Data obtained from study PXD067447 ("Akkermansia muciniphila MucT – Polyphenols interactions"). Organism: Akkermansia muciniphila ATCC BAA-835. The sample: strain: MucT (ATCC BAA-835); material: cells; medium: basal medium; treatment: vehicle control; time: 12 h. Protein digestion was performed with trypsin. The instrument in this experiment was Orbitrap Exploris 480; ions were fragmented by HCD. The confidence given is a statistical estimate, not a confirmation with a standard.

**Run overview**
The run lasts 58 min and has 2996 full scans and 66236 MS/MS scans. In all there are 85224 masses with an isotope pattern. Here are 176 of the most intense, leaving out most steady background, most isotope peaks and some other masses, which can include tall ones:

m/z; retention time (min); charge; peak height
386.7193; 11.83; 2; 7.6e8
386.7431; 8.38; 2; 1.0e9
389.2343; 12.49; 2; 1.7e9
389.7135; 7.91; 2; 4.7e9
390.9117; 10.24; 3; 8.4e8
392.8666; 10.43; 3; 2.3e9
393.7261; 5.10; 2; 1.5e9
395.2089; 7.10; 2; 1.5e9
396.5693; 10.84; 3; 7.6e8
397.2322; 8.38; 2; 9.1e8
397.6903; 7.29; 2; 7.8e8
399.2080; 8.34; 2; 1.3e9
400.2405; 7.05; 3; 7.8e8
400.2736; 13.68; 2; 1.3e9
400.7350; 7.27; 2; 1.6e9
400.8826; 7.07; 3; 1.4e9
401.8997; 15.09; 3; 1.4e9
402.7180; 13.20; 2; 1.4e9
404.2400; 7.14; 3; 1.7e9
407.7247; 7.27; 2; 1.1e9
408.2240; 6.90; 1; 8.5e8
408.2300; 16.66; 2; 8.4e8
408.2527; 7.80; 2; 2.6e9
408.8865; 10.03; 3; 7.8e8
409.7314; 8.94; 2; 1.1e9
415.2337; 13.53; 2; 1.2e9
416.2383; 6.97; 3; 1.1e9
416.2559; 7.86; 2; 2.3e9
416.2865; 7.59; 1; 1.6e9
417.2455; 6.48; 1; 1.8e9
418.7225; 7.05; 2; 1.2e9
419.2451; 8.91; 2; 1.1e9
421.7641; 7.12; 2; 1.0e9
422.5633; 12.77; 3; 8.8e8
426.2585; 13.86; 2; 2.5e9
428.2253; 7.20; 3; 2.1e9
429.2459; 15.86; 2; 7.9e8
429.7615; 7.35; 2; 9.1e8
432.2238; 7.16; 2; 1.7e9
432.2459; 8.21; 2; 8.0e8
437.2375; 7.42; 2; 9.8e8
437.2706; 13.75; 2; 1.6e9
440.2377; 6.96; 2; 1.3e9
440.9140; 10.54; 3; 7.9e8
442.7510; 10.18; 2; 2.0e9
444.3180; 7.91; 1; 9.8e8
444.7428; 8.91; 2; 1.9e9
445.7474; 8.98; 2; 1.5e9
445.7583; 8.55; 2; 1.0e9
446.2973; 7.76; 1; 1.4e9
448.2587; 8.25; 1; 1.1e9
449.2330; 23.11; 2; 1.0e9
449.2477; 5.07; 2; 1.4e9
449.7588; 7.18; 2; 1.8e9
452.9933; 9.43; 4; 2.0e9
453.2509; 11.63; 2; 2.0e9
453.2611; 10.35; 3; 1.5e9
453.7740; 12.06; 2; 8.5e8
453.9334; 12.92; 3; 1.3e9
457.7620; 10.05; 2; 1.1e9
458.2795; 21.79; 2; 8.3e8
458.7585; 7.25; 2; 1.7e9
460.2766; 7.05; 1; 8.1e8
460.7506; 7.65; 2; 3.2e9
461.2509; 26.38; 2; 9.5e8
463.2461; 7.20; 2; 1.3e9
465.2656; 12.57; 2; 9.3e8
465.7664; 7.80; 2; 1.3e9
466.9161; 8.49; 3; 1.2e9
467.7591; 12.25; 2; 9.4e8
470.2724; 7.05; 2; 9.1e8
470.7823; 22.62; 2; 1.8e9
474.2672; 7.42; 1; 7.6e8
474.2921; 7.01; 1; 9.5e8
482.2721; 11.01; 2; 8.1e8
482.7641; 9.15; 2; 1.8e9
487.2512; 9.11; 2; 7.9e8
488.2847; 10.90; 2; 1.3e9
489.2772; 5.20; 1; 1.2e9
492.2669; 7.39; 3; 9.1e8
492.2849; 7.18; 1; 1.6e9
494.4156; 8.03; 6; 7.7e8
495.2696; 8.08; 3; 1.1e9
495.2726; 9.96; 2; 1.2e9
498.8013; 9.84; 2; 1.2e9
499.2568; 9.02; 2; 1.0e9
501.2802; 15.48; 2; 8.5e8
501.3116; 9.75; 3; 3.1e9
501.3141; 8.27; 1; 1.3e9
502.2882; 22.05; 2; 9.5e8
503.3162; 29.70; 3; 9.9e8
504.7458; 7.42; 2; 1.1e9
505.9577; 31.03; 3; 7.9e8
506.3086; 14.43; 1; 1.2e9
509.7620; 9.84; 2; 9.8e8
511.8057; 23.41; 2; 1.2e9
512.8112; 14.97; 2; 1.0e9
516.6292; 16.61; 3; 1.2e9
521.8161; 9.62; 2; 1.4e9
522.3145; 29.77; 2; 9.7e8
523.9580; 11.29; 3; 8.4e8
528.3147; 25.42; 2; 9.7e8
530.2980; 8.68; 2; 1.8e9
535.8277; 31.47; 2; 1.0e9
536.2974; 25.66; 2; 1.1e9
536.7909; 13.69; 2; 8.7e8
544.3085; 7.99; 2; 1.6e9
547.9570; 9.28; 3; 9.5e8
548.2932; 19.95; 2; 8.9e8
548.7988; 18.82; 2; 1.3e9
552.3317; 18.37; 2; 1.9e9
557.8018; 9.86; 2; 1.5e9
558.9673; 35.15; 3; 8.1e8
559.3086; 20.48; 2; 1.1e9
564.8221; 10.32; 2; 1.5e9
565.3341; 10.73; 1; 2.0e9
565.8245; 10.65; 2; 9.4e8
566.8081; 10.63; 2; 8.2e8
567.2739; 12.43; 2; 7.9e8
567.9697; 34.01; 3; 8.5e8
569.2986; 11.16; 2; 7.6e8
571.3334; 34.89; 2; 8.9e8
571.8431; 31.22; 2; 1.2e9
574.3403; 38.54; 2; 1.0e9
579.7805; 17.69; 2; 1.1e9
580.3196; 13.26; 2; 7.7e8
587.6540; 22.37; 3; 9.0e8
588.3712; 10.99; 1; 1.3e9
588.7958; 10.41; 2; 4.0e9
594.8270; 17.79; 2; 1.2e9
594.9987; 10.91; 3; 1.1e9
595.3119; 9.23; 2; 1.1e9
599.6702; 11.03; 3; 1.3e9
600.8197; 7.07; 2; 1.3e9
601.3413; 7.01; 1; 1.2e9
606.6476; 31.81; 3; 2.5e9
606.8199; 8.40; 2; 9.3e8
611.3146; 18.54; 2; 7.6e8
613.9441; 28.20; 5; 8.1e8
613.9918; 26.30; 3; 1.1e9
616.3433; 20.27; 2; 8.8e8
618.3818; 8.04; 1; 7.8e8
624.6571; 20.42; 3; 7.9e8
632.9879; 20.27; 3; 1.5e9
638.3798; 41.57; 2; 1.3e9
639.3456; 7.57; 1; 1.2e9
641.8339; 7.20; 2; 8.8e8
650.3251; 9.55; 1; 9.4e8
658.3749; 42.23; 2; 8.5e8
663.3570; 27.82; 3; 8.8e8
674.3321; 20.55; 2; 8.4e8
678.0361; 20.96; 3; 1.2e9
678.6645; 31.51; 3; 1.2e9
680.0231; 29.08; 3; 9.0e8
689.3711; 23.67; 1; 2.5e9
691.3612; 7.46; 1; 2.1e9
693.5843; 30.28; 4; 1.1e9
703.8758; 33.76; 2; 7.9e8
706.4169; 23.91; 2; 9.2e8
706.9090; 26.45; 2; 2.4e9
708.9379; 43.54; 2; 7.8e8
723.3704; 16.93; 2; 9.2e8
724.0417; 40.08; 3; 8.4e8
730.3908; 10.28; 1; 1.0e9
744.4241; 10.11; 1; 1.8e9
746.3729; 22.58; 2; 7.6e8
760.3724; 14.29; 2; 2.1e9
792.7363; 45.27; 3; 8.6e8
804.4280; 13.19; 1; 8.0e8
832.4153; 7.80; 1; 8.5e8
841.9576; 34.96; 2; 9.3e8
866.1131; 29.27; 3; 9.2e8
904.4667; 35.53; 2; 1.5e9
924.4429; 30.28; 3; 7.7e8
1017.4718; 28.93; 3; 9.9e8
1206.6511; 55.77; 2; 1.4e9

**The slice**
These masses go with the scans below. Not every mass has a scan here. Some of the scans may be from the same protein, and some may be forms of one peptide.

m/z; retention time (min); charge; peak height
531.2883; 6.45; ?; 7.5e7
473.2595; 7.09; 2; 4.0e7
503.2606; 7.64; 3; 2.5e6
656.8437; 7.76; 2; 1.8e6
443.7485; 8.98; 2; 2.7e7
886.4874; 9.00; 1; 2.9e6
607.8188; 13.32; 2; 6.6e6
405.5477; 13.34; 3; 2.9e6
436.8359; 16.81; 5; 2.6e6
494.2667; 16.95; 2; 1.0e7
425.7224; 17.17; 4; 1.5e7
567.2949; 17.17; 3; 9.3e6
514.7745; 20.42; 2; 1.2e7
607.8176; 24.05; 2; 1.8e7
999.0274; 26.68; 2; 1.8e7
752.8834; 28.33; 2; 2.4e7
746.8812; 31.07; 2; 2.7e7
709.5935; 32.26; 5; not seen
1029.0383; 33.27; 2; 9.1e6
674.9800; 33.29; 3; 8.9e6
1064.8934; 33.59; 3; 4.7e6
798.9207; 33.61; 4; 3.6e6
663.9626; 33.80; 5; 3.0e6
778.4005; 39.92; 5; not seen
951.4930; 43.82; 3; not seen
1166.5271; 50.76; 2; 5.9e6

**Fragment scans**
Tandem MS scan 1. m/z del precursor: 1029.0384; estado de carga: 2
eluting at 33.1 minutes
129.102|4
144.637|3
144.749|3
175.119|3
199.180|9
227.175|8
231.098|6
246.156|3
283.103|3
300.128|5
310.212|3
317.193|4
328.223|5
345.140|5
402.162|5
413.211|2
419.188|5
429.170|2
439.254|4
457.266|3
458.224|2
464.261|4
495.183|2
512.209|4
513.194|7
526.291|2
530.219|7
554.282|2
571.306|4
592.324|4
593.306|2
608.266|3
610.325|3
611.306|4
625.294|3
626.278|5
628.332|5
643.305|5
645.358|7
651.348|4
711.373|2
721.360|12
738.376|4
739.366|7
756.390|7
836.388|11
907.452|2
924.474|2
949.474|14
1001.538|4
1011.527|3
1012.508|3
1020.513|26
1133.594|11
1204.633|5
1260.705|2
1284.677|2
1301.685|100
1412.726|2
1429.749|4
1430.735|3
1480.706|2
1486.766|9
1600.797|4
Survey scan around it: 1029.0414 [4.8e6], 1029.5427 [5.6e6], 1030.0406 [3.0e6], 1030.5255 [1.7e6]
Candidate: IITENGQPALALDEQFAAR
Estimated probability: 0.99
From: alpha-L-fucosidase (Amuc_0010, B2UL68)
Annotation: 175.119 = y1 | 246.156 = y2 | 317.193 = y3 | 464.261 = y4 | 592.324 = y5 | 721.360 = y6 | 836.388 = y7 | 949.474 = y8 | 1020.513 = y9 | 1133.594 = y10 | 1204.633 = y11 | 1301.685 = y12 | 651.348 = y12^2 | 1429.749 = y13 | 1486.766 = y14 | 1600.797 = y15 | 227.175 = b2 | 328.223 = b3 | 457.266 = b4 | 571.306 = b5 | 628.332 = b6 | 756.390 = b7 | 924.474 = b9 | 1412.726 = y13-NH3 | 310.212 = b3-H2O | 439.254 = b4-H2O | 554.282 = b5-NH3 | 610.325 = b6-H2O | 611.306 = b6-NH3 | 738.376 = b7-H2O | 739.366 = b7-NH3 | 907.452 = b9-NH3 | 199.180 = a2 | 231.098 = int TE | 300.128 = int NGQ | 345.140 = int TEN | 402.162 = int TENG | 429.170 = int ENGQ | 458.224 = int ITEN

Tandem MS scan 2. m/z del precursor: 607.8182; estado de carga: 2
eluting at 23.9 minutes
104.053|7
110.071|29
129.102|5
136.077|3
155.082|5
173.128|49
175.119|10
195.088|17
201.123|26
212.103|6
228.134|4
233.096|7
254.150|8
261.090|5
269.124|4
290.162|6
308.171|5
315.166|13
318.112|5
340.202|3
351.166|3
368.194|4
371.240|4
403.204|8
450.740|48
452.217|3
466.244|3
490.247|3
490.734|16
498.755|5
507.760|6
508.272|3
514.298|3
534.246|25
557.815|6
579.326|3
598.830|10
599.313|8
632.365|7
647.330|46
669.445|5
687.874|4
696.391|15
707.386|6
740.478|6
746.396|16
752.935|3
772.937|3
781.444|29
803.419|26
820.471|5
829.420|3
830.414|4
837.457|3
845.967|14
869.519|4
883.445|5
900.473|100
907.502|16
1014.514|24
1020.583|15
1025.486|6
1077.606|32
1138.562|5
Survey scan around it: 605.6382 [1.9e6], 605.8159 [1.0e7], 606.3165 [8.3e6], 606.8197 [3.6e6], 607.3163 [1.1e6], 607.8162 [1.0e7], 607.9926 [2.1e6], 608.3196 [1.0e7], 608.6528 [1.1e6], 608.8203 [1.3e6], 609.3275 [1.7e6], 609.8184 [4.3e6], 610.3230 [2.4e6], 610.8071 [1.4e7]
Candidate: SINPGVIMNNR
Estimated probability: 0.99
From: alpha-L-fucosidase (Amuc_0010, B2UL68)
Annotation: 175.119 = y1 | 403.204 = y3 | 534.246 = y4 | 647.330 = y5 | 746.396 = y6 | 803.419 = y7 | 900.473 = y8 | 450.740 = y8^2 | 1014.514 = y9 | 507.760 = y9^2 | 201.123 = b2 | 315.166 = b3 | 883.445 = y8-NH3 | 452.217 = b5-NH3 | 173.128 = a2 | 155.082 = int PG | 212.103 = int NP | 228.134 = int IN | 254.150 = int PGV | 269.124 = int NPG | 368.194 = int NPGV | 104.053 = immonium M
Probable co-eluting peptide: HGLSLQLYQR (2+, m/z 607.84): 195.088 = b2 | 308.171 = b3 | 466.244 = y3 | 579.326 = y4 | 707.386 = y5 | 820.471 = y6 | 907.502 = y7 | 1020.583 = y8 | 1077.606 = y9

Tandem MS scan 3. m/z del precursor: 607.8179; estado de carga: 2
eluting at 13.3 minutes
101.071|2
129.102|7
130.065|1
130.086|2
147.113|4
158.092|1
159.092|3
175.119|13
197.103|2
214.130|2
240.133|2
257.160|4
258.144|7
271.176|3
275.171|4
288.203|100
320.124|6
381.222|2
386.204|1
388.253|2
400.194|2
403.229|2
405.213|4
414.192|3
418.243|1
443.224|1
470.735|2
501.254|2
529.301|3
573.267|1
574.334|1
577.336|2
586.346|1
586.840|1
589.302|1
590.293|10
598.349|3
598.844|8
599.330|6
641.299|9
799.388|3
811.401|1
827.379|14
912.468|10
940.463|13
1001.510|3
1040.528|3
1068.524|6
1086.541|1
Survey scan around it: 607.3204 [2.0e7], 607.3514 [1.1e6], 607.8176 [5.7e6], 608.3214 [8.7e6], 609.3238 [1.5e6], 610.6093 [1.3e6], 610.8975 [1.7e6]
Candidate: GRPGGSEWIQK
Estimated probability: 0.99
From: alpha-L-fucosidase (Amuc_0010, B2UL68)
Annotation: 147.113 = y1 | 275.171 = y2 | 388.253 = y3 | 574.334 = y4 | 1001.510 = y9 | 501.254 = y9^2 | 214.130 = b2 | 641.299 = b7 | 827.379 = b8 | 414.192 = b8^2 | 940.463 = b9 | 470.735 = b9^2 | 1068.524 = b10 | 129.102 = y1-H2O | 130.086 = y1-NH3 | 257.160 = y2-H2O | 258.144 = y2-NH3 | 197.103 = b2-NH3 | 799.388 = a8 | 912.468 = a9 | 1040.528 = a10 | 101.071 = immonium Q | 159.092 = immonium W

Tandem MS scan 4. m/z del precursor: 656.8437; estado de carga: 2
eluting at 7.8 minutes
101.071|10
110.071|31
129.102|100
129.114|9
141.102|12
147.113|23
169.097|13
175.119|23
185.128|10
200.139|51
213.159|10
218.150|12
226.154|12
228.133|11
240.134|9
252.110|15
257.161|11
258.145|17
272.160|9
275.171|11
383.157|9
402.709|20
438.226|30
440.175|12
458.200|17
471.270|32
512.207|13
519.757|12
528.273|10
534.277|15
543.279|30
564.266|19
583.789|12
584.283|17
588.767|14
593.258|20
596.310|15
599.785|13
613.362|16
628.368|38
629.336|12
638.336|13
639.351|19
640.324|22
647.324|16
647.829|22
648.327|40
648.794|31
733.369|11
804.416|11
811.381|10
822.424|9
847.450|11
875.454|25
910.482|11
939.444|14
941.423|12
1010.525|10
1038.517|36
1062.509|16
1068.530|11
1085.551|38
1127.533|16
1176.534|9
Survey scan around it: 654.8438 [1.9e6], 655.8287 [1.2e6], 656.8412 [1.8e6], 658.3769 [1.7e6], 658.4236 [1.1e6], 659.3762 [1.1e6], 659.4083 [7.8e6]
Candidate: NIPRDHAAYQK
Estimated probability: 0.99
From: alpha-L-fucosidase (Amuc_0010, B2UL68)
Annotation: 147.113 = y1 | 275.171 = y2 | 438.226 = y3 | 1085.551 = y9 | 543.279 = y9^2 | 228.133 = b2 | 596.310 = b5 | 733.369 = b6 | 804.416 = b7 | 402.709 = b7^2 | 875.454 = b8 | 1038.517 = b9 | 519.757 = b9^2 | 583.789 = b10^2 | 129.102 = y1-H2O | 257.161 = y2-H2O | 258.145 = y2-NH3 | 1068.530 = y9-NH3 | 534.277 = y9-H2O^2 | 200.139 = a2 | 847.450 = a8 | 647.829 = parent-H2O^2 | 648.327 = parent-NH3^2 | 101.071 = immonium Q | 110.071 = immonium H | 129.114 = immonium R

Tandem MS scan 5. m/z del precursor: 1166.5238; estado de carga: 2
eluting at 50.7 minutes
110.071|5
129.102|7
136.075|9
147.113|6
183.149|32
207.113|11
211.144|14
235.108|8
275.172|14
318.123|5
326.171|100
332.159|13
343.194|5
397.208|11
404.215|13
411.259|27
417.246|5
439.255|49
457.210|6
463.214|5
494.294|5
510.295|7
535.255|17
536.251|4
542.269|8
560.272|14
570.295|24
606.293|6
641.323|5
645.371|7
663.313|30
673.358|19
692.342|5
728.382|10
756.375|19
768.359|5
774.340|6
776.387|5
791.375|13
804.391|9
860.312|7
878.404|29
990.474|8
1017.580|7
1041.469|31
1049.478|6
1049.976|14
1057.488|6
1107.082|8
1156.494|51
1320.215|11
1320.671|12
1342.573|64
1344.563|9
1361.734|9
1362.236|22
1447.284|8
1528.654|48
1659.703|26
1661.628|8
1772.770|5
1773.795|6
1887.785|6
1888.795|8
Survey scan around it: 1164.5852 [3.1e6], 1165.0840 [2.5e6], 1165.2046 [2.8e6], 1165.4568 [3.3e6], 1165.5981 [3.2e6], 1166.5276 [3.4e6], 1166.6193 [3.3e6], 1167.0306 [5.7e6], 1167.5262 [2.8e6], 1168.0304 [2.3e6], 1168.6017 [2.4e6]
Candidate: YAPIDIMWWDYSQGAMEGAK
Estimated probability: 0.99
From: alpha-L-fucosidase (Amuc_0010, B2UL68)
Annotation: 147.113 = y1 | 275.172 = y3 | 404.215 = y4 | 535.255 = y5 | 606.293 = y6 | 663.313 = y7 | 791.375 = y8 | 878.404 = y9 | 1041.469 = y10 | 1156.494 = y11 | 1342.573 = y12 | 1528.654 = y13 | 1659.703 = y14 | 1772.770 = y15 | 1049.478 = y18^2 | 235.108 = b2 | 332.159 = b3 | 560.272 = b5 | 673.358 = b6 | 804.391 = b7 | 990.474 = b8 | 129.102 = y1-H2O | 774.340 = y8-NH3 | 207.113 = a2 | 183.149 = int PI-CO | 211.144 = int PI | 326.171 = int PID | 397.208 = int APID | 439.255 = int PIDI | 570.295 = int PIDIM | 756.375 = int PIDIMW | 136.075 = immonium Y

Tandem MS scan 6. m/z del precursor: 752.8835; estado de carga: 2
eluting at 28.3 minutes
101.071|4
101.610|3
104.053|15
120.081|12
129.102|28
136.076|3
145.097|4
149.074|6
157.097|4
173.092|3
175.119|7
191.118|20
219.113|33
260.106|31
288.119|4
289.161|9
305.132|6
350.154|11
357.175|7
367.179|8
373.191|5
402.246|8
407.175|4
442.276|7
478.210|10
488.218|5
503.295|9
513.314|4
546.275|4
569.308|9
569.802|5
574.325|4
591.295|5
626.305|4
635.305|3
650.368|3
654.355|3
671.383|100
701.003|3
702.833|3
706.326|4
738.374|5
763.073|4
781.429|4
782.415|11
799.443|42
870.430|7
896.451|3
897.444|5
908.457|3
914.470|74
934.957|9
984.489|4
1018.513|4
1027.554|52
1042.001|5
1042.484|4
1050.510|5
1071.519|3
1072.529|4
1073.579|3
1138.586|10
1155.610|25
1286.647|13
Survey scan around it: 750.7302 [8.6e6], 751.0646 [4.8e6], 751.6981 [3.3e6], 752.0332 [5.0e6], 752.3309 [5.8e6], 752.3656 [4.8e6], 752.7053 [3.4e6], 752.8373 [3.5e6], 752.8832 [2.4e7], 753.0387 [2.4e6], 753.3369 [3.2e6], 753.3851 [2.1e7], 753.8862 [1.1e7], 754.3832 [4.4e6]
Candidate: AFMQLDQPATINR
Estimated probability: 0.99
From: alpha-L-fucosidase (Amuc_0010, B2UL68)
Annotation: 175.119 = y1 | 289.161 = y2 | 402.246 = y3 | 503.295 = y4 | 574.325 = y5 | 671.383 = y6 | 799.443 = y7 | 914.470 = y8 | 1027.554 = y9 | 1155.610 = y10 | 1286.647 = y11 | 219.113 = b2 | 350.154 = b3 | 478.210 = b4 | 591.295 = b5 | 706.326 = b6 | 654.355 = y6-NH3 | 781.429 = y7-H2O | 782.415 = y7-NH3 | 896.451 = y8-H2O | 897.444 = y8-NH3 | 1138.586 = y10-NH3 | 569.308 = y10-H2O^2 | 569.802 = y10-NH3^2 | 191.118 = a2 | 145.097 = int AT-CO | 173.092 = int AT | 260.106 = int MQ | 357.175 = int QLD | 373.191 = int MQL | 407.175 = int FMQ | 488.218 = int MQLD | 101.071 = immonium Q | 104.053 = immonium M | 120.081 = immonium F

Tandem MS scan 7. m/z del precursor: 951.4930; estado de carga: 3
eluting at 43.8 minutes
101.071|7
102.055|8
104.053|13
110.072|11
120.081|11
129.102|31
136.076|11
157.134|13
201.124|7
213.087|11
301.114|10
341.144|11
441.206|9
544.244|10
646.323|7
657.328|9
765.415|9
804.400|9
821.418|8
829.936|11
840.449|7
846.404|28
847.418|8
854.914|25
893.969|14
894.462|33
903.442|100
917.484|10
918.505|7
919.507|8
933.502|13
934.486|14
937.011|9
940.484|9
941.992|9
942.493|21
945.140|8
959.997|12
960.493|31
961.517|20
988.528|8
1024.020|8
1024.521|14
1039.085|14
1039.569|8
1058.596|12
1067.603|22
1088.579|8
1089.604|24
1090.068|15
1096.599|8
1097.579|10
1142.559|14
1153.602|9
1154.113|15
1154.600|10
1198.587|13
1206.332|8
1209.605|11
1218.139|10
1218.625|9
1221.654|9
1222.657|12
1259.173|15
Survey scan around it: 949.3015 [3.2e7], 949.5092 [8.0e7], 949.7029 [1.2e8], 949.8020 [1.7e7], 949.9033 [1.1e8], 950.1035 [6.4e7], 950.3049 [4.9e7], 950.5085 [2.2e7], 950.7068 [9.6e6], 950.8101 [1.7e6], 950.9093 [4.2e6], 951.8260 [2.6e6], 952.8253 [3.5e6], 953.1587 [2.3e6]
Candidate: QGDIFIFLIPPPDKEPAQPPSEGTMK
Estimated probability: 0.90
From: alpha-L-fucosidase (Amuc_0010, B2UL68)
Annotation: 846.404 = y8 | 1142.559 = y11 | 854.914 = y16^2 | 903.442 = y17^2 | 959.997 = y18^2 | 1090.068 = y20^2 | 301.114 = b3 | 821.418 = b7 | 934.486 = b8 | 129.102 = y1-H2O | 544.244 = b5-NH3 | 657.328 = b6-NH3 | 804.400 = b7-NH3 | 917.484 = b8-NH3 | 101.071 = a1 | 102.055 = immonium E | 104.053 = immonium M | 120.081 = immonium F

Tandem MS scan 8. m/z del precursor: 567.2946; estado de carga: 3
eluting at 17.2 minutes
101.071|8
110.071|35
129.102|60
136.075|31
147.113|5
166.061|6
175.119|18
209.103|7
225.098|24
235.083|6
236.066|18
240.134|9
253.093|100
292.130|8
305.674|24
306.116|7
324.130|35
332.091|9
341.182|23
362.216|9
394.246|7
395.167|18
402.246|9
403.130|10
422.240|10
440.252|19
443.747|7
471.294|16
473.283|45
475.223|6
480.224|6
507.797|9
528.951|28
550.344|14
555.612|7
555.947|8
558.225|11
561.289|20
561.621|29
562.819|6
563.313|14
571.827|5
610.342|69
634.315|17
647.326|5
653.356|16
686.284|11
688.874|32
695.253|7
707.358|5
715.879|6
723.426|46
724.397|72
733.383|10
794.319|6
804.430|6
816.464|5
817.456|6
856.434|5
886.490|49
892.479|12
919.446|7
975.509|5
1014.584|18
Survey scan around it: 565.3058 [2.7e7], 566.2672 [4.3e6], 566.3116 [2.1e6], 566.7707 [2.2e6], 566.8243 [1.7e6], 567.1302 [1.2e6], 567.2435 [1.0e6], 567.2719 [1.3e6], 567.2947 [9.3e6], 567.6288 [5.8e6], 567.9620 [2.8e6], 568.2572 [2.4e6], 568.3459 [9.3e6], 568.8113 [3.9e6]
Candidate: DHAAYQKYLHAQVR
Estimated probability: 0.99
From: alpha-L-fucosidase (Amuc_0010, B2UL68)
Annotation: 175.119 = y1 | 402.246 = y3 | 473.283 = y4 | 610.342 = y5 | 305.674 = y5^2 | 723.426 = y6 | 362.216 = y6^2 | 886.490 = y7 | 443.747 = y7^2 | 1014.584 = y8 | 507.797 = y8^2 | 571.827 = y9^2 | 653.356 = y10^2 | 688.874 = y11^2 | 724.397 = y12^2 | 528.951 = y13^3 | 253.093 = b2 | 324.130 = b3 | 395.167 = b4 | 558.225 = b5 | 686.284 = b6 | 563.313 = y9-NH3^2 | 715.879 = y12-NH3^2 | 235.083 = b2-H2O | 480.224 = b8-H2O^2 | 225.098 = a2 | 561.289 = parent-H2O^3 | 561.621 = parent-NH3^3 | 209.103 = int HA | 292.130 = int YQ | 101.071 = immonium Q | 110.071 = immonium H | 136.075 = immonium Y

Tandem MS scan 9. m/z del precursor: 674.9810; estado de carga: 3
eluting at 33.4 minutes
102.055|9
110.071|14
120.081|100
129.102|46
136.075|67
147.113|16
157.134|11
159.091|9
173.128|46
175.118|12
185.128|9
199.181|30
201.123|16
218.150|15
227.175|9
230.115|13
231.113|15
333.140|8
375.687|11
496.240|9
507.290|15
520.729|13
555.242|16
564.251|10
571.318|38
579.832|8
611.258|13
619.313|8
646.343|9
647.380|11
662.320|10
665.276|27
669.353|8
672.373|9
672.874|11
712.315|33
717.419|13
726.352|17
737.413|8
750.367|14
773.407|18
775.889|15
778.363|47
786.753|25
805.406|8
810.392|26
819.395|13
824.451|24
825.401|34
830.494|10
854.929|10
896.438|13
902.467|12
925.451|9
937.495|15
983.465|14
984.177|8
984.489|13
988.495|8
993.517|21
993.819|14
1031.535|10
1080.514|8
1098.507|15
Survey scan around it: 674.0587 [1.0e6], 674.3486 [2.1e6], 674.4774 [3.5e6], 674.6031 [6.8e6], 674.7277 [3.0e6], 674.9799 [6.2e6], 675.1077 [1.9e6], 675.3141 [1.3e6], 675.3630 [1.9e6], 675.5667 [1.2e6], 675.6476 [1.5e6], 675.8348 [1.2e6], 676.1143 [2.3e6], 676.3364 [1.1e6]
Candidate: HHEGFGLFDSALTDYDAK
Estimated probability: 0.99
From: alpha-L-fucosidase (Amuc_0010, B2UL68)
Annotation: 147.113 = y1 | 218.150 = y2 | 496.240 = y4 | 611.258 = y5 | 712.315 = y6 | 825.401 = y7 | 896.438 = y8 | 983.465 = y9 | 1098.507 = y10 | 810.392 = y15^2 | 665.276 = b6 | 333.140 = b6^2 | 778.363 = b7 | 520.729 = b9^2 | 564.251 = b10^2 | 129.102 = y1-H2O | 201.123 = y2-NH3 | 555.242 = b10-H2O^2 | 750.367 = a7 | 157.134 = int AL-CO | 185.128 = int AL | 102.055 = immonium E | 110.071 = immonium H | 120.081 = immonium F | 136.075 = immonium Y

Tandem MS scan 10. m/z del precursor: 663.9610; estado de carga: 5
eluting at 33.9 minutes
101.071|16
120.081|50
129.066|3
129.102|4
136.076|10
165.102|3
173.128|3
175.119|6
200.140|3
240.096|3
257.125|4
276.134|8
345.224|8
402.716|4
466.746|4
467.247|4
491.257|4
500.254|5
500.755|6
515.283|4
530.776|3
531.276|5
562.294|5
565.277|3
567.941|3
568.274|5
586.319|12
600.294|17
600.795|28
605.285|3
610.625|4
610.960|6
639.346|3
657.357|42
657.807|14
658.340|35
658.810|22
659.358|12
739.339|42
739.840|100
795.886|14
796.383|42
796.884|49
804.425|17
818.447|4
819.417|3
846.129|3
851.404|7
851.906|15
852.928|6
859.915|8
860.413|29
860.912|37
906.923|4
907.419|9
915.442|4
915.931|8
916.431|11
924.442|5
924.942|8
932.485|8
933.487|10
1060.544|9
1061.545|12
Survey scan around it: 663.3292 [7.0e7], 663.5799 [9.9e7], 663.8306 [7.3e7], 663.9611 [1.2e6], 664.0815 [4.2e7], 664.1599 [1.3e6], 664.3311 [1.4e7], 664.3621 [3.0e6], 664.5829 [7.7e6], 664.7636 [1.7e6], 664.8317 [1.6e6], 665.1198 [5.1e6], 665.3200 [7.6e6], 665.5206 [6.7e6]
Candidate: not identified
Seems to contain ions of: KGESLAAFQQIYDAEYGYRDVAR (4+, m/z 663.33): 175.119 = y1 | 345.224 = y3 | 515.283 = b5 | 586.319 = b6 | 657.357 = b7 | 804.425 = b8 | 932.485 = b9 | 1060.544 = b10

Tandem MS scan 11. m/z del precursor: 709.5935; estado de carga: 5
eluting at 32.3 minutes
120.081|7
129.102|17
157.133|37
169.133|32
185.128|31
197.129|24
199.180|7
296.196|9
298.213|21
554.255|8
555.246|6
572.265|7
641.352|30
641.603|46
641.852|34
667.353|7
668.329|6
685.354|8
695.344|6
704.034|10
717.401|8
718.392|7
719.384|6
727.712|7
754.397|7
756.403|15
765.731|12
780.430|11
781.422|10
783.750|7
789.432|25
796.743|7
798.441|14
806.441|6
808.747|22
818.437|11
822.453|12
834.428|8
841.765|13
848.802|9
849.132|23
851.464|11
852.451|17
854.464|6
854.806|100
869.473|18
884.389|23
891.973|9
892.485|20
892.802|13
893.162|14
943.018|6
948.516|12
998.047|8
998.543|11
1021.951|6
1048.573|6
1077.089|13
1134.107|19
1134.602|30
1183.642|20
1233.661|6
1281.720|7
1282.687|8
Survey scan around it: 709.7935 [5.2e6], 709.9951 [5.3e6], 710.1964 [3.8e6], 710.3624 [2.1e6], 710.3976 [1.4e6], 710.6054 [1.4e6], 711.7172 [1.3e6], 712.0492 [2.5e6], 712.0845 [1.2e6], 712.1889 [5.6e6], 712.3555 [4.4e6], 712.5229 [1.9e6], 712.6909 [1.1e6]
Candidate: ALLLGDNTALPVVNGTVLFKAHEHSKTPC(pam)SVIK
Estimated probability: 0.65
From: alpha-L-fucosidase (Amuc_0010, B2UL68), if the peptide is right
Annotation: 717.401 = y6 | 818.437 = y7 | 754.397 = y13^2 | 891.973 = y15^2 | 948.516 = y16^2 | 998.047 = y17^2 | 1048.573 = y18^2 | 1077.089 = y19^2 | 718.392 = y19^3 | 1134.107 = y20^2 | 756.403 = y20^3 | 1183.642 = y21^2 | 789.432 = y21^3 | 822.453 = y22^3 | 1281.720 = y23^2 | 854.806 = y23^3 | 892.485 = y24^3 | 185.128 = b2 | 298.213 = b3 | 798.441 = b8 | 869.473 = b9 | 129.102 = y1-H2O | 780.430 = b8-H2O | 781.422 = b8-NH3 | 851.464 = b9-H2O | 852.451 = b9-NH3 | 157.133 = a2 | 169.133 = int PV-CO | 197.129 = int PV | 296.196 = int PVV | 120.081 = immonium F | 998.543 = y17^2 M+1 | 1134.602 = y20^2 M+1

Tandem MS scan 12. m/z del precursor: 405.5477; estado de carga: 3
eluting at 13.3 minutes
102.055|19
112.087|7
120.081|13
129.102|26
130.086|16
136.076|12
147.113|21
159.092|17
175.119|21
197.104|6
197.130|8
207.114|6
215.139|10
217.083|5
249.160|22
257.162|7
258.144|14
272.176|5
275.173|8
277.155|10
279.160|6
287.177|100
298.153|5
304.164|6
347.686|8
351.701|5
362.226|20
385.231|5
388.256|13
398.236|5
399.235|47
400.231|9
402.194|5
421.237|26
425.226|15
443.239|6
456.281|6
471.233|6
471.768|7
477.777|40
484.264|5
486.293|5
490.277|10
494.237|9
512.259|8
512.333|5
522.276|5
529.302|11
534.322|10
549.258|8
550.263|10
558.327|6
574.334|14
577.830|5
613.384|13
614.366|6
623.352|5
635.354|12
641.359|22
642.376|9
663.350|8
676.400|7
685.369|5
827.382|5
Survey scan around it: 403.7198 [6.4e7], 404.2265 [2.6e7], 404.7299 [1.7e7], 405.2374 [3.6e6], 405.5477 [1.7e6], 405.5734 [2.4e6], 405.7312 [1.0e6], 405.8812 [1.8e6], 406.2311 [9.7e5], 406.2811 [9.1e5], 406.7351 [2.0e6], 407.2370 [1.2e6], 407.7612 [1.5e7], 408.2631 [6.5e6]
Same neutral mass as scan 3, in a different charge state and at about the same time. Recurring here: scan 3's b8, y1, y2, y3 and y4.
Candidate: GRPGGSEWIQK
Estimated probability: 0.99
From: alpha-L-fucosidase (Amuc_0010, B2UL68)
Annotation: 147.113 = y1 | 275.173 = y2 | 388.256 = y3 | 574.334 = y4 | 425.226 = b5 | 512.259 = b6 | 827.382 = b8 | 129.102 = y1-H2O | 130.086 = y1-NH3 | 257.162 = y2-H2O | 258.144 = y2-NH3 | 279.160 = y4-NH3^2 | 685.369 = y5-H2O | 197.104 = b2-NH3 | 484.264 = a6 | 102.055 = immonium E | 112.087 = immonium R-NH3 | 159.092 = immonium W

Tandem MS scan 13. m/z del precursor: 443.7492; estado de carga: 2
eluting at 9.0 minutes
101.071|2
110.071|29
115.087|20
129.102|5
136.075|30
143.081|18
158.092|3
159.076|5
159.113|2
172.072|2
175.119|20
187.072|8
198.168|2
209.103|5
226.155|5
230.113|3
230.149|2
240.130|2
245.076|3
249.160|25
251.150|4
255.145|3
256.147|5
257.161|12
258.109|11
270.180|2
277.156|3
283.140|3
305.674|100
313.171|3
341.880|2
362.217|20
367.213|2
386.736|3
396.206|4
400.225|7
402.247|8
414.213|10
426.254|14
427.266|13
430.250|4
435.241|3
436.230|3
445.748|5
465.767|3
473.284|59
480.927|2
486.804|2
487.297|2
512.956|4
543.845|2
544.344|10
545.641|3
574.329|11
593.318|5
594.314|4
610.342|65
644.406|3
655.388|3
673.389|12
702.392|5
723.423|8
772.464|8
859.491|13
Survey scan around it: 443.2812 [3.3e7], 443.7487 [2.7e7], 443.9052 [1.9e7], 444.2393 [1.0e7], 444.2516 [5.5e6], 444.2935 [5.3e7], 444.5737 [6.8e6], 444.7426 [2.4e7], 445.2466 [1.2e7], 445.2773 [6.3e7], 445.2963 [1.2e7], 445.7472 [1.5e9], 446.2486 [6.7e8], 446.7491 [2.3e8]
Against scan 8, this peptide measures about 813.38 Da lighter. Shared peaks include that scan's y1, y3, y4, y5, y5^2, y6 and y6^2.
Candidate: YLHAQVR
Estimated probability: 0.99
From: alpha-L-fucosidase (Amuc_0010, B2UL68)
Annotation: 175.119 = y1 | 402.247 = y3 | 473.284 = y4 | 610.342 = y5 | 305.674 = y5^2 | 723.423 = y6 | 362.217 = y6^2 | 277.156 = b2 | 414.213 = b3 | 158.092 = y1-NH3 | 257.161 = y2-NH3 | 593.318 = y5-NH3 | 396.206 = b3-H2O | 249.160 = a2 | 435.241 = parent-NH3^2 | 209.103 = int HA | 251.150 = int LH | 436.230 = int HAQV | 101.071 = immonium Q | 110.071 = immonium H | 136.075 = immonium Y

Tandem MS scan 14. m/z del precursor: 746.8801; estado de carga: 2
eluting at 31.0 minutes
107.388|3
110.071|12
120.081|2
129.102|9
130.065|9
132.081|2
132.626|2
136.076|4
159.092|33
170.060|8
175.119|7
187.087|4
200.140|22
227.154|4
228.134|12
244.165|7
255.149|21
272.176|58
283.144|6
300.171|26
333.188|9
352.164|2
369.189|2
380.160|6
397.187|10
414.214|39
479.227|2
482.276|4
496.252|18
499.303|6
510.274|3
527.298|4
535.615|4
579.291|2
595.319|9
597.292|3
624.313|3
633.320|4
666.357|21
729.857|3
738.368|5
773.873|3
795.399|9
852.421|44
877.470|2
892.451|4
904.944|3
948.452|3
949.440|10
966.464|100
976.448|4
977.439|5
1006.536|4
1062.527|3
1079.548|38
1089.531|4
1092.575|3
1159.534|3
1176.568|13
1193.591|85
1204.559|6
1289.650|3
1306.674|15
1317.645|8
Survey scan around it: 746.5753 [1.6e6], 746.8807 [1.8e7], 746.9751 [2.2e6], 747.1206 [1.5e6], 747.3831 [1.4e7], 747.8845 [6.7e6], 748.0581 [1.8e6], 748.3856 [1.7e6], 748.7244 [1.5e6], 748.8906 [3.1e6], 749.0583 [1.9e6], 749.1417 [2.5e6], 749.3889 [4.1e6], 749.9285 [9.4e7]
Candidate: WLNINGEAVYGTR
Estimated probability: 0.99
From: alpha-L-fucosidase (Amuc_0010, B2UL68)
Annotation: 175.119 = y1 | 333.188 = y3 | 496.252 = y4 | 595.319 = y5 | 666.357 = y6 | 795.399 = y7 | 852.421 = y8 | 966.464 = y9 | 1079.548 = y10 | 1193.591 = y11 | 1306.674 = y12 | 300.171 = b2 | 414.214 = b3 | 527.298 = b4 | 479.227 = y4-NH3 | 948.452 = y9-H2O | 949.440 = y9-NH3 | 1062.527 = y10-NH3 | 1176.568 = y11-NH3 | 1289.650 = y12-NH3 | 397.187 = b3-NH3 | 510.274 = b4-NH3 | 624.313 = b5-NH3 | 272.176 = a2 | 499.303 = a4 | 738.368 = parent-NH3^2 | 200.140 = int LN-CO | 228.134 = int LN | 136.076 = immonium Y | 159.092 = immonium W

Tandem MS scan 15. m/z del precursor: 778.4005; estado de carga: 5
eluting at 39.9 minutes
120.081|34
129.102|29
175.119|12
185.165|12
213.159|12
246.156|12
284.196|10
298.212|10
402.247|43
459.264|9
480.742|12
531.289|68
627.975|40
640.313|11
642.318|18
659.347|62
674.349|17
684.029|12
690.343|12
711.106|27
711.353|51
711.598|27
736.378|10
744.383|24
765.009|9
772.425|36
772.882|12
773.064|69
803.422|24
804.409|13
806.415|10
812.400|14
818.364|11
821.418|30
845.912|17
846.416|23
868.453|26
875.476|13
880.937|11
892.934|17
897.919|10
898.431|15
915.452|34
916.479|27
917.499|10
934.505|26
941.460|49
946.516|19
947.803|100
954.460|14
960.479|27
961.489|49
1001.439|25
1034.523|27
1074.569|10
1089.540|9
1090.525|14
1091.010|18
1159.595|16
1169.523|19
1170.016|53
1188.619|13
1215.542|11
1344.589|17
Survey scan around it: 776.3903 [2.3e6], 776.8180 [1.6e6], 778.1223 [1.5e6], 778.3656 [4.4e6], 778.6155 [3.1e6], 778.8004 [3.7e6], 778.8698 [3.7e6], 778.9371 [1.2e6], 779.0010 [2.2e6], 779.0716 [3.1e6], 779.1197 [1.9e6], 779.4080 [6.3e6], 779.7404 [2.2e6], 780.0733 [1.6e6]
Candidate: QGDIFIFLIPPPDKEPAQPPSEGTMKELTAGAEHAR
Estimated probability: 0.90
From: alpha-L-fucosidase (Amuc_0010, B2UL68)
Annotation: 175.119 = y1 | 246.156 = y2 | 640.313 = y6 | 711.353 = y7 | 812.400 = y8 | 736.378 = y14^2 | 892.934 = y17^2 | 941.460 = y18^2 | 627.975 = y18^3 | 1089.540 = y21^2 | 915.452 = y26^3 | 947.803 = y27^3 | 674.349 = b6 | 821.418 = b7 | 934.505 = b8 | 120.081 = immonium F

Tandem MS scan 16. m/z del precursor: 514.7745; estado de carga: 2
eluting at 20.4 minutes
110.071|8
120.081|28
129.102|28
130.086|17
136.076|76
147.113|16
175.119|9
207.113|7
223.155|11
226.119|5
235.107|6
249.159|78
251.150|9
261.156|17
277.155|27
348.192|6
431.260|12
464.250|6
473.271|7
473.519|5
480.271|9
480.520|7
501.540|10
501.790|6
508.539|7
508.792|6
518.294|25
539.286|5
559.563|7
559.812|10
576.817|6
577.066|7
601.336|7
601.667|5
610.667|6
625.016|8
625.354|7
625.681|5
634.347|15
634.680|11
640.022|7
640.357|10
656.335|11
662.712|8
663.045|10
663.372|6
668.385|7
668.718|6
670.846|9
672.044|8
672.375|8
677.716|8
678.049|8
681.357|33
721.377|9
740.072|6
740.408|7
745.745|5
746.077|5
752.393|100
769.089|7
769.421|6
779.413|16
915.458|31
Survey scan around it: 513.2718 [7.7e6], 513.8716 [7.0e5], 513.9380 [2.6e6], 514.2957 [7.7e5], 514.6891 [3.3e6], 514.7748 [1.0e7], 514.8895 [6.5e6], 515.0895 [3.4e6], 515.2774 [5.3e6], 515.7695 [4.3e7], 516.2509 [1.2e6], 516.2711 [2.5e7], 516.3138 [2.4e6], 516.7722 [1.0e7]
Candidate: LYAYSGLNK
Estimated probability: 0.99
From: alpha-L-fucosidase (Amuc_0010, B2UL68)
Annotation: 147.113 = y1 | 261.156 = y2 | 431.260 = y4 | 518.294 = y5 | 681.357 = y6 | 752.393 = y7 | 915.458 = y8 | 277.155 = b2 | 348.192 = b3 | 129.102 = y1-H2O | 130.086 = y1-NH3 | 249.159 = a2 | 207.113 = int YA-CO | 235.107 = int YA | 136.076 = immonium Y

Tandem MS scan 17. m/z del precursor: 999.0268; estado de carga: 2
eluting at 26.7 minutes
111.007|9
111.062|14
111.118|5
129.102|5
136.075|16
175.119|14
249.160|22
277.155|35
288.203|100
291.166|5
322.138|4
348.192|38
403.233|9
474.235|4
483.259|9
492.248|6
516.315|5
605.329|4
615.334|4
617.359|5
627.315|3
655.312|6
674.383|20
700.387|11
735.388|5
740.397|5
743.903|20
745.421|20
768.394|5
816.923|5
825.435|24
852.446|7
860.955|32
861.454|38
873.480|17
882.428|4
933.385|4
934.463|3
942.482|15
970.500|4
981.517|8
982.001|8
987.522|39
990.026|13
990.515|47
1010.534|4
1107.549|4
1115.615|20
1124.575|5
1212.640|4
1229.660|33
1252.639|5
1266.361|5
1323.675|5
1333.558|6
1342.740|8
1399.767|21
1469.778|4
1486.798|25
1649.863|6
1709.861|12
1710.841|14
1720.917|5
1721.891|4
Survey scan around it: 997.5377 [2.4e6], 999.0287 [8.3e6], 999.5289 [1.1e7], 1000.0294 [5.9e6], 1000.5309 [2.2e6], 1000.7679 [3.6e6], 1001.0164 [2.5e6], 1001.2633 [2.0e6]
Relative to scan 16, this peptide measures about 968.50 Da heavier. Shared peaks include that scan's b2 and b3. Shifted by that mass: that scan's y1 to 1115.615 (y10 here), y2 to 1229.660 (y11 here), y4 to 1399.767 (y13 here), y5 to 1486.798 (y14 here), y6 to 1649.863 (y15 here).
Candidate: LYAYSGLNKNQAGTLDLR
Estimated probability: 0.99
From: alpha-L-fucosidase (Amuc_0010, B2UL68)
Annotation: 175.119 = y1 | 288.203 = y2 | 403.233 = y3 | 516.315 = y4 | 617.359 = y5 | 674.383 = y6 | 745.421 = y7 | 873.480 = y8 | 987.522 = y9 | 1115.615 = y10 | 1229.660 = y11 | 615.334 = y11^2 | 1342.740 = y12 | 1399.767 = y13 | 700.387 = y13^2 | 1486.798 = y14 | 743.903 = y14^2 | 1649.863 = y15 | 825.435 = y15^2 | 860.955 = y16^2 | 942.482 = y17^2 | 277.155 = b2 | 348.192 = b3 | 655.312 = b6 | 768.394 = b7 | 882.428 = b8 | 1010.534 = b9 | 1124.575 = b10 | 1252.639 = b11 | 1323.675 = b12 | 1709.861 = b16 | 970.500 = y9-NH3 | 1212.640 = y11-NH3 | 1469.778 = y14-NH3 | 735.388 = y14-NH3^2 | 816.923 = y15-NH3^2 | 852.446 = y16-NH3^2 | 1107.549 = b10-NH3 | 249.160 = a2 | 627.315 = a6 | 740.397 = a7 | 990.026 = parent-H2O^2 | 990.515 = parent-NH3^2 | 322.138 = int AYS | 136.075 = immonium Y | 861.454 = y16^2 M+1

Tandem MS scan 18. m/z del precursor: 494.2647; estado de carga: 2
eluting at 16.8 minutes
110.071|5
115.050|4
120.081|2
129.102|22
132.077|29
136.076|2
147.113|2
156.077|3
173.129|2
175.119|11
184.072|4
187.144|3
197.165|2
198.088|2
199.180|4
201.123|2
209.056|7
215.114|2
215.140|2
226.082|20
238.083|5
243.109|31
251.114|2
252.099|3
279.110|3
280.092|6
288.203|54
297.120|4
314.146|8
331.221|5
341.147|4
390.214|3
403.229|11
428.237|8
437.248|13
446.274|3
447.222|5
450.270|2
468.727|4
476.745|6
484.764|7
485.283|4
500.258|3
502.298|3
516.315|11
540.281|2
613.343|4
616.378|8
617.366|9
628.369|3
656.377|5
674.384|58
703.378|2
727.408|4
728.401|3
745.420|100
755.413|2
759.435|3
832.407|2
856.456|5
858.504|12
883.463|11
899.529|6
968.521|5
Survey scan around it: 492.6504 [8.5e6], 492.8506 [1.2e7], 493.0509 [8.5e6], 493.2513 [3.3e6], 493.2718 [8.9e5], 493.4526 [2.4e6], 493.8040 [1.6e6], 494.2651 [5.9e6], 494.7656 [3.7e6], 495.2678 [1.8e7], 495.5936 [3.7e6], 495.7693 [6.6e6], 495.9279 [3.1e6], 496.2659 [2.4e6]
Against scan 17, this peptide measures about 1009.52 Da lighter. Shared peaks include scan 17's y1, y2, y3, y4, y5, y6 and y7. Moved by the same mass: that scan's b11 to 243.109 (b2 here), b12 to 314.146 (b3 here).
Candidate: NQAGTLDLR
Estimated probability: 0.99
From: alpha-L-fucosidase (Amuc_0010, B2UL68)
Annotation: 175.119 = y1 | 288.203 = y2 | 403.229 = y3 | 516.315 = y4 | 617.366 = y5 | 674.384 = y6 | 745.420 = y7 | 243.109 = b2 | 314.146 = b3 | 656.377 = y6-H2O | 727.408 = y7-H2O | 856.456 = y8-NH3 | 428.237 = y8-H2O^2 | 226.082 = b2-NH3 | 297.120 = b3-NH3 | 215.114 = a2 | 187.144 = int TL-CO | 215.140 = int TL

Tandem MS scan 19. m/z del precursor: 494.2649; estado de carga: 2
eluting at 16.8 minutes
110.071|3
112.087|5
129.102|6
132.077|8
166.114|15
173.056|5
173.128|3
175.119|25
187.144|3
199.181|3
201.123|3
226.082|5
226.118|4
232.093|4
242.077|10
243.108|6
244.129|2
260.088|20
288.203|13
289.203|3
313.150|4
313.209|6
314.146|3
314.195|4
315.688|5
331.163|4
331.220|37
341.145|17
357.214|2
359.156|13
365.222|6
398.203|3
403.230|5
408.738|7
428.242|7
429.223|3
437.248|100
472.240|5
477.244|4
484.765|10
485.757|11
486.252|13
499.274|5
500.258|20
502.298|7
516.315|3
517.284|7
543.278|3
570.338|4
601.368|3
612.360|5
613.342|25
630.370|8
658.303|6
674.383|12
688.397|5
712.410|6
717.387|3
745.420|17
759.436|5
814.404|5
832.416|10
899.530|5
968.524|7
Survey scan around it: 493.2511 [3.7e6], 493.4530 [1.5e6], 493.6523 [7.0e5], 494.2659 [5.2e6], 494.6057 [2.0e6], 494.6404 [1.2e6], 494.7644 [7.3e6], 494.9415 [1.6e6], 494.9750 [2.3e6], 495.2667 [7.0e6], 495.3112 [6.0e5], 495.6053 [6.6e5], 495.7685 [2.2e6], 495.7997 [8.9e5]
Same precursor as scan 18 and at about the same time. Recurring here: that scan's b2, b3, y1, y2, y3, y4, y6 and y7.
Candidate: NQAGTLDLR
Estimated probability: 0.99
From: alpha-L-fucosidase (Amuc_0010, B2UL68)
Annotation: 175.119 = y1 | 288.203 = y2 | 403.230 = y3 | 516.315 = y4 | 674.383 = y6 | 745.420 = y7 | 243.108 = b2 | 314.146 = b3 | 428.242 = y8-H2O^2 | 226.082 = b2-NH3 | 112.087 = immonium R-NH3

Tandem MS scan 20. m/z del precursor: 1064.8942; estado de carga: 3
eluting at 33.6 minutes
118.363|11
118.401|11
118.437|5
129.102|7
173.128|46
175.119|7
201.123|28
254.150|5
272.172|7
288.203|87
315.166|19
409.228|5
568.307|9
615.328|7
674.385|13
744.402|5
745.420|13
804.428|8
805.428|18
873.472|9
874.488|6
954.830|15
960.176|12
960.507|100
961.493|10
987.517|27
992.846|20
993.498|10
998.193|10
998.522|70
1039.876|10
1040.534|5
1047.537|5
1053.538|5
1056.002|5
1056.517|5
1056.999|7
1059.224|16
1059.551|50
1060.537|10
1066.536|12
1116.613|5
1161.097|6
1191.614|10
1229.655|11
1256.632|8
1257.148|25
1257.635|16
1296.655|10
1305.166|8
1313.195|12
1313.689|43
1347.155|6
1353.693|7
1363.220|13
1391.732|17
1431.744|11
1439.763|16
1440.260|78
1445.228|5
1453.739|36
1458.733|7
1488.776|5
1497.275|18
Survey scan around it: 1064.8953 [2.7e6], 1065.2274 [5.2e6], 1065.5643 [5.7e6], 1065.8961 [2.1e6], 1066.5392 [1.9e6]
Against scan 17, the neutral mass is about 1195.62 Da heavier. Shared peaks include that scan's y1, y2, y6, y7, y8, y9, y11 and y11^2.
Candidate: SINPGVIMNNRLYAYSGLNKNQAGTLDLR
Estimated probability: 0.90
From: alpha-L-fucosidase (Amuc_0010, B2UL68)
Annotation: 175.119 = y1 | 288.203 = y2 | 674.385 = y6 | 745.420 = y7 | 873.472 = y8 | 987.517 = y9 | 1229.655 = y11 | 615.328 = y11^2 | 1256.632 = y22^2 | 1313.195 = y23^2 | 1439.763 = y26^2 | 201.123 = b2 | 315.166 = b3 | 568.307 = b6 | 1040.534 = b10 | 1353.693 = y24-H2O^2 | 173.128 = a2 | 1059.224 = parent-NH3^3 | 254.150 = int PGV | 1059.551 = parent-NH3^3 M+1

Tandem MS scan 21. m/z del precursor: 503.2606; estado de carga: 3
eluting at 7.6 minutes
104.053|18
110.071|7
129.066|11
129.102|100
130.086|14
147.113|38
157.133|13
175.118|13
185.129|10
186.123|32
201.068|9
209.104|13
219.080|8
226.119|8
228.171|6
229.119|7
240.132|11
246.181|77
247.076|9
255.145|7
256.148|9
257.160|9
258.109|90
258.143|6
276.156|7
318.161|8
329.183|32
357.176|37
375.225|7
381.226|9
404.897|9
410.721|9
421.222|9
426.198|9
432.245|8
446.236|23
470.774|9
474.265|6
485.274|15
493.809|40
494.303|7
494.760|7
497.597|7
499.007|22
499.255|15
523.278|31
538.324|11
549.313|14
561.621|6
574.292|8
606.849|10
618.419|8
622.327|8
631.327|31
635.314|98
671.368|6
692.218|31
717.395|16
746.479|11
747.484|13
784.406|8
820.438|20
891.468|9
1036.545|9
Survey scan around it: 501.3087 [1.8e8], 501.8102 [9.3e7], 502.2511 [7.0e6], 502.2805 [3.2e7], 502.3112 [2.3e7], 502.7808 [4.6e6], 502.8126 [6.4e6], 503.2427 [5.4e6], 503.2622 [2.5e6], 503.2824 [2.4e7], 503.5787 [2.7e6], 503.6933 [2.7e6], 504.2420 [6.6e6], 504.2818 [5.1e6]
Candidate: AHEHSKTPC(pam)SVIK
Estimated probability: 0.30
From: alpha-L-fucosidase (Amuc_0010, B2UL68), if the peptide is right
Annotation: 147.113 = y1 | 717.395 = y6 | 209.104 = b2 | 129.102 = y1-H2O | 130.086 = y1-NH3 | 110.071 = immonium H

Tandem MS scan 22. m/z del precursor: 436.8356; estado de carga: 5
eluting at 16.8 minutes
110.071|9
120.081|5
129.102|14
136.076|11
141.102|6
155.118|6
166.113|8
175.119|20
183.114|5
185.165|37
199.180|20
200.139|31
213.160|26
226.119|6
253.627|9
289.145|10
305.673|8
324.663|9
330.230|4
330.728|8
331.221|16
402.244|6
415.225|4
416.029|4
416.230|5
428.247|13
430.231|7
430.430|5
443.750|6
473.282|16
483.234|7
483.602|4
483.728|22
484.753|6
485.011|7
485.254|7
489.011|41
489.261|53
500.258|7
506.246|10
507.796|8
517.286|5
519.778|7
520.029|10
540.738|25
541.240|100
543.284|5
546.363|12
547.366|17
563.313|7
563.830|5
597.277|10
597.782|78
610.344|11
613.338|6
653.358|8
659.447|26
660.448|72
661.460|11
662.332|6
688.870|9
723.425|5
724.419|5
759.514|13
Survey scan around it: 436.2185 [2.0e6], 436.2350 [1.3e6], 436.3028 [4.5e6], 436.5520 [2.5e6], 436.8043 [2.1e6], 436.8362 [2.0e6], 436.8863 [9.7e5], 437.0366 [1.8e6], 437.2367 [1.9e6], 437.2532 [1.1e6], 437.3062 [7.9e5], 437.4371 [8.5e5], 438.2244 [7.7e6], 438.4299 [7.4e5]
Compared with scan 8, the neutral mass is about 480.28 Da heavier. The peaks in common include that scan's y4, y5, y5^2, y6, y7^2, y8^2, y10^2 and y11^2.
Candidate: NIPRDHAAYQKYLHAQVR
Estimated probability: 0.99
From: alpha-L-fucosidase (Amuc_0010, B2UL68)
Annotation: 175.119 = y1 | 402.244 = y3 | 473.282 = y4 | 610.344 = y5 | 305.673 = y5^2 | 723.425 = y6 | 443.750 = y7^2 | 507.796 = y8^2 | 653.358 = y10^2 | 688.870 = y11^2 | 563.313 = y9-NH3^2 | 200.139 = a2 | 110.071 = immonium H | 136.076 = immonium Y

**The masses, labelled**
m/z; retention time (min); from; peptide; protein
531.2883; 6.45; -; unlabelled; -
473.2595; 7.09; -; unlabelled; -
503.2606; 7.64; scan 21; AHEHSKTPC(pam)SVIK (only a guess); alpha-L-fucosidase (B2UL68), if the peptide is right
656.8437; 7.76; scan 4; NIPRDHAAYQK; alpha-L-fucosidase (B2UL68)
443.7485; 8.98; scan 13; YLHAQVR; alpha-L-fucosidase (B2UL68)
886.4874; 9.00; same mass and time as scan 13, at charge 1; YLHAQVR; alpha-L-fucosidase (B2UL68)
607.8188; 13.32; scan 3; GRPGGSEWIQK; alpha-L-fucosidase (B2UL68)
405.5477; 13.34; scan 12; GRPGGSEWIQK; alpha-L-fucosidase (B2UL68)
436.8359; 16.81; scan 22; NIPRDHAAYQKYLHAQVR; alpha-L-fucosidase (B2UL68)
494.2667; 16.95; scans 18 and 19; NQAGTLDLR; alpha-L-fucosidase (B2UL68)
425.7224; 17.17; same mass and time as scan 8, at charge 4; DHAAYQKYLHAQVR; alpha-L-fucosidase (B2UL68)
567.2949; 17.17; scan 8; DHAAYQKYLHAQVR; alpha-L-fucosidase (B2UL68)
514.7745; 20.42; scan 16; LYAYSGLNK; alpha-L-fucosidase (B2UL68)
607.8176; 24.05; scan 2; SINPGVIMNNR; alpha-L-fucosidase (B2UL68)
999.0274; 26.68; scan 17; LYAYSGLNKNQAGTLDLR; alpha-L-fucosidase (B2UL68)
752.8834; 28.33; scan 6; AFMQLDQPATINR; alpha-L-fucosidase (B2UL68)
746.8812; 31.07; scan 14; WLNINGEAVYGTR; alpha-L-fucosidase (B2UL68)
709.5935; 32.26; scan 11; ALLLGDNTALPVVNGTVLFKAHEHSKTPC(pam)SVIK (uncertain); alpha-L-fucosidase (B2UL68), if the peptide is right
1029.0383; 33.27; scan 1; IITENGQPALALDEQFAAR; alpha-L-fucosidase (B2UL68)
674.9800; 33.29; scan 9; HHEGFGLFDSALTDYDAK; alpha-L-fucosidase (B2UL68)
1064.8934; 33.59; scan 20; SINPGVIMNNRLYAYSGLNKNQAGTLDLR; alpha-L-fucosidase (B2UL68)
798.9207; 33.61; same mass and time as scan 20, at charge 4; SINPGVIMNNRLYAYSGLNKNQAGTLDLR; alpha-L-fucosidase (B2UL68)
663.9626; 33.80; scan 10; unlabelled; -
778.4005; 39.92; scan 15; QGDIFIFLIPPPDKEPAQPPSEGTMKELTAGAEHAR; alpha-L-fucosidase (B2UL68)
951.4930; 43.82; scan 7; QGDIFIFLIPPPDKEPAQPPSEGTMK; alpha-L-fucosidase (B2UL68)
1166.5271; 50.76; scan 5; YAPIDIMWWDYSQGAMEGAK; alpha-L-fucosidase (B2UL68)

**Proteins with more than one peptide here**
- Scans 1, 2, 3, 4, 5, 6, 7, 8, 9, 12, 13, 14, 15, 16, 17, 18, 19, 20 and 22: 17 peptides of alpha-L-fucosidase (Amuc_0010, B2UL68). These scans cover residues 26-44, 117-127, 172-189, 247-264, 270-289, 302-330 and 416-477 of its 538 residues. Scans 11 and 21 may belong here too.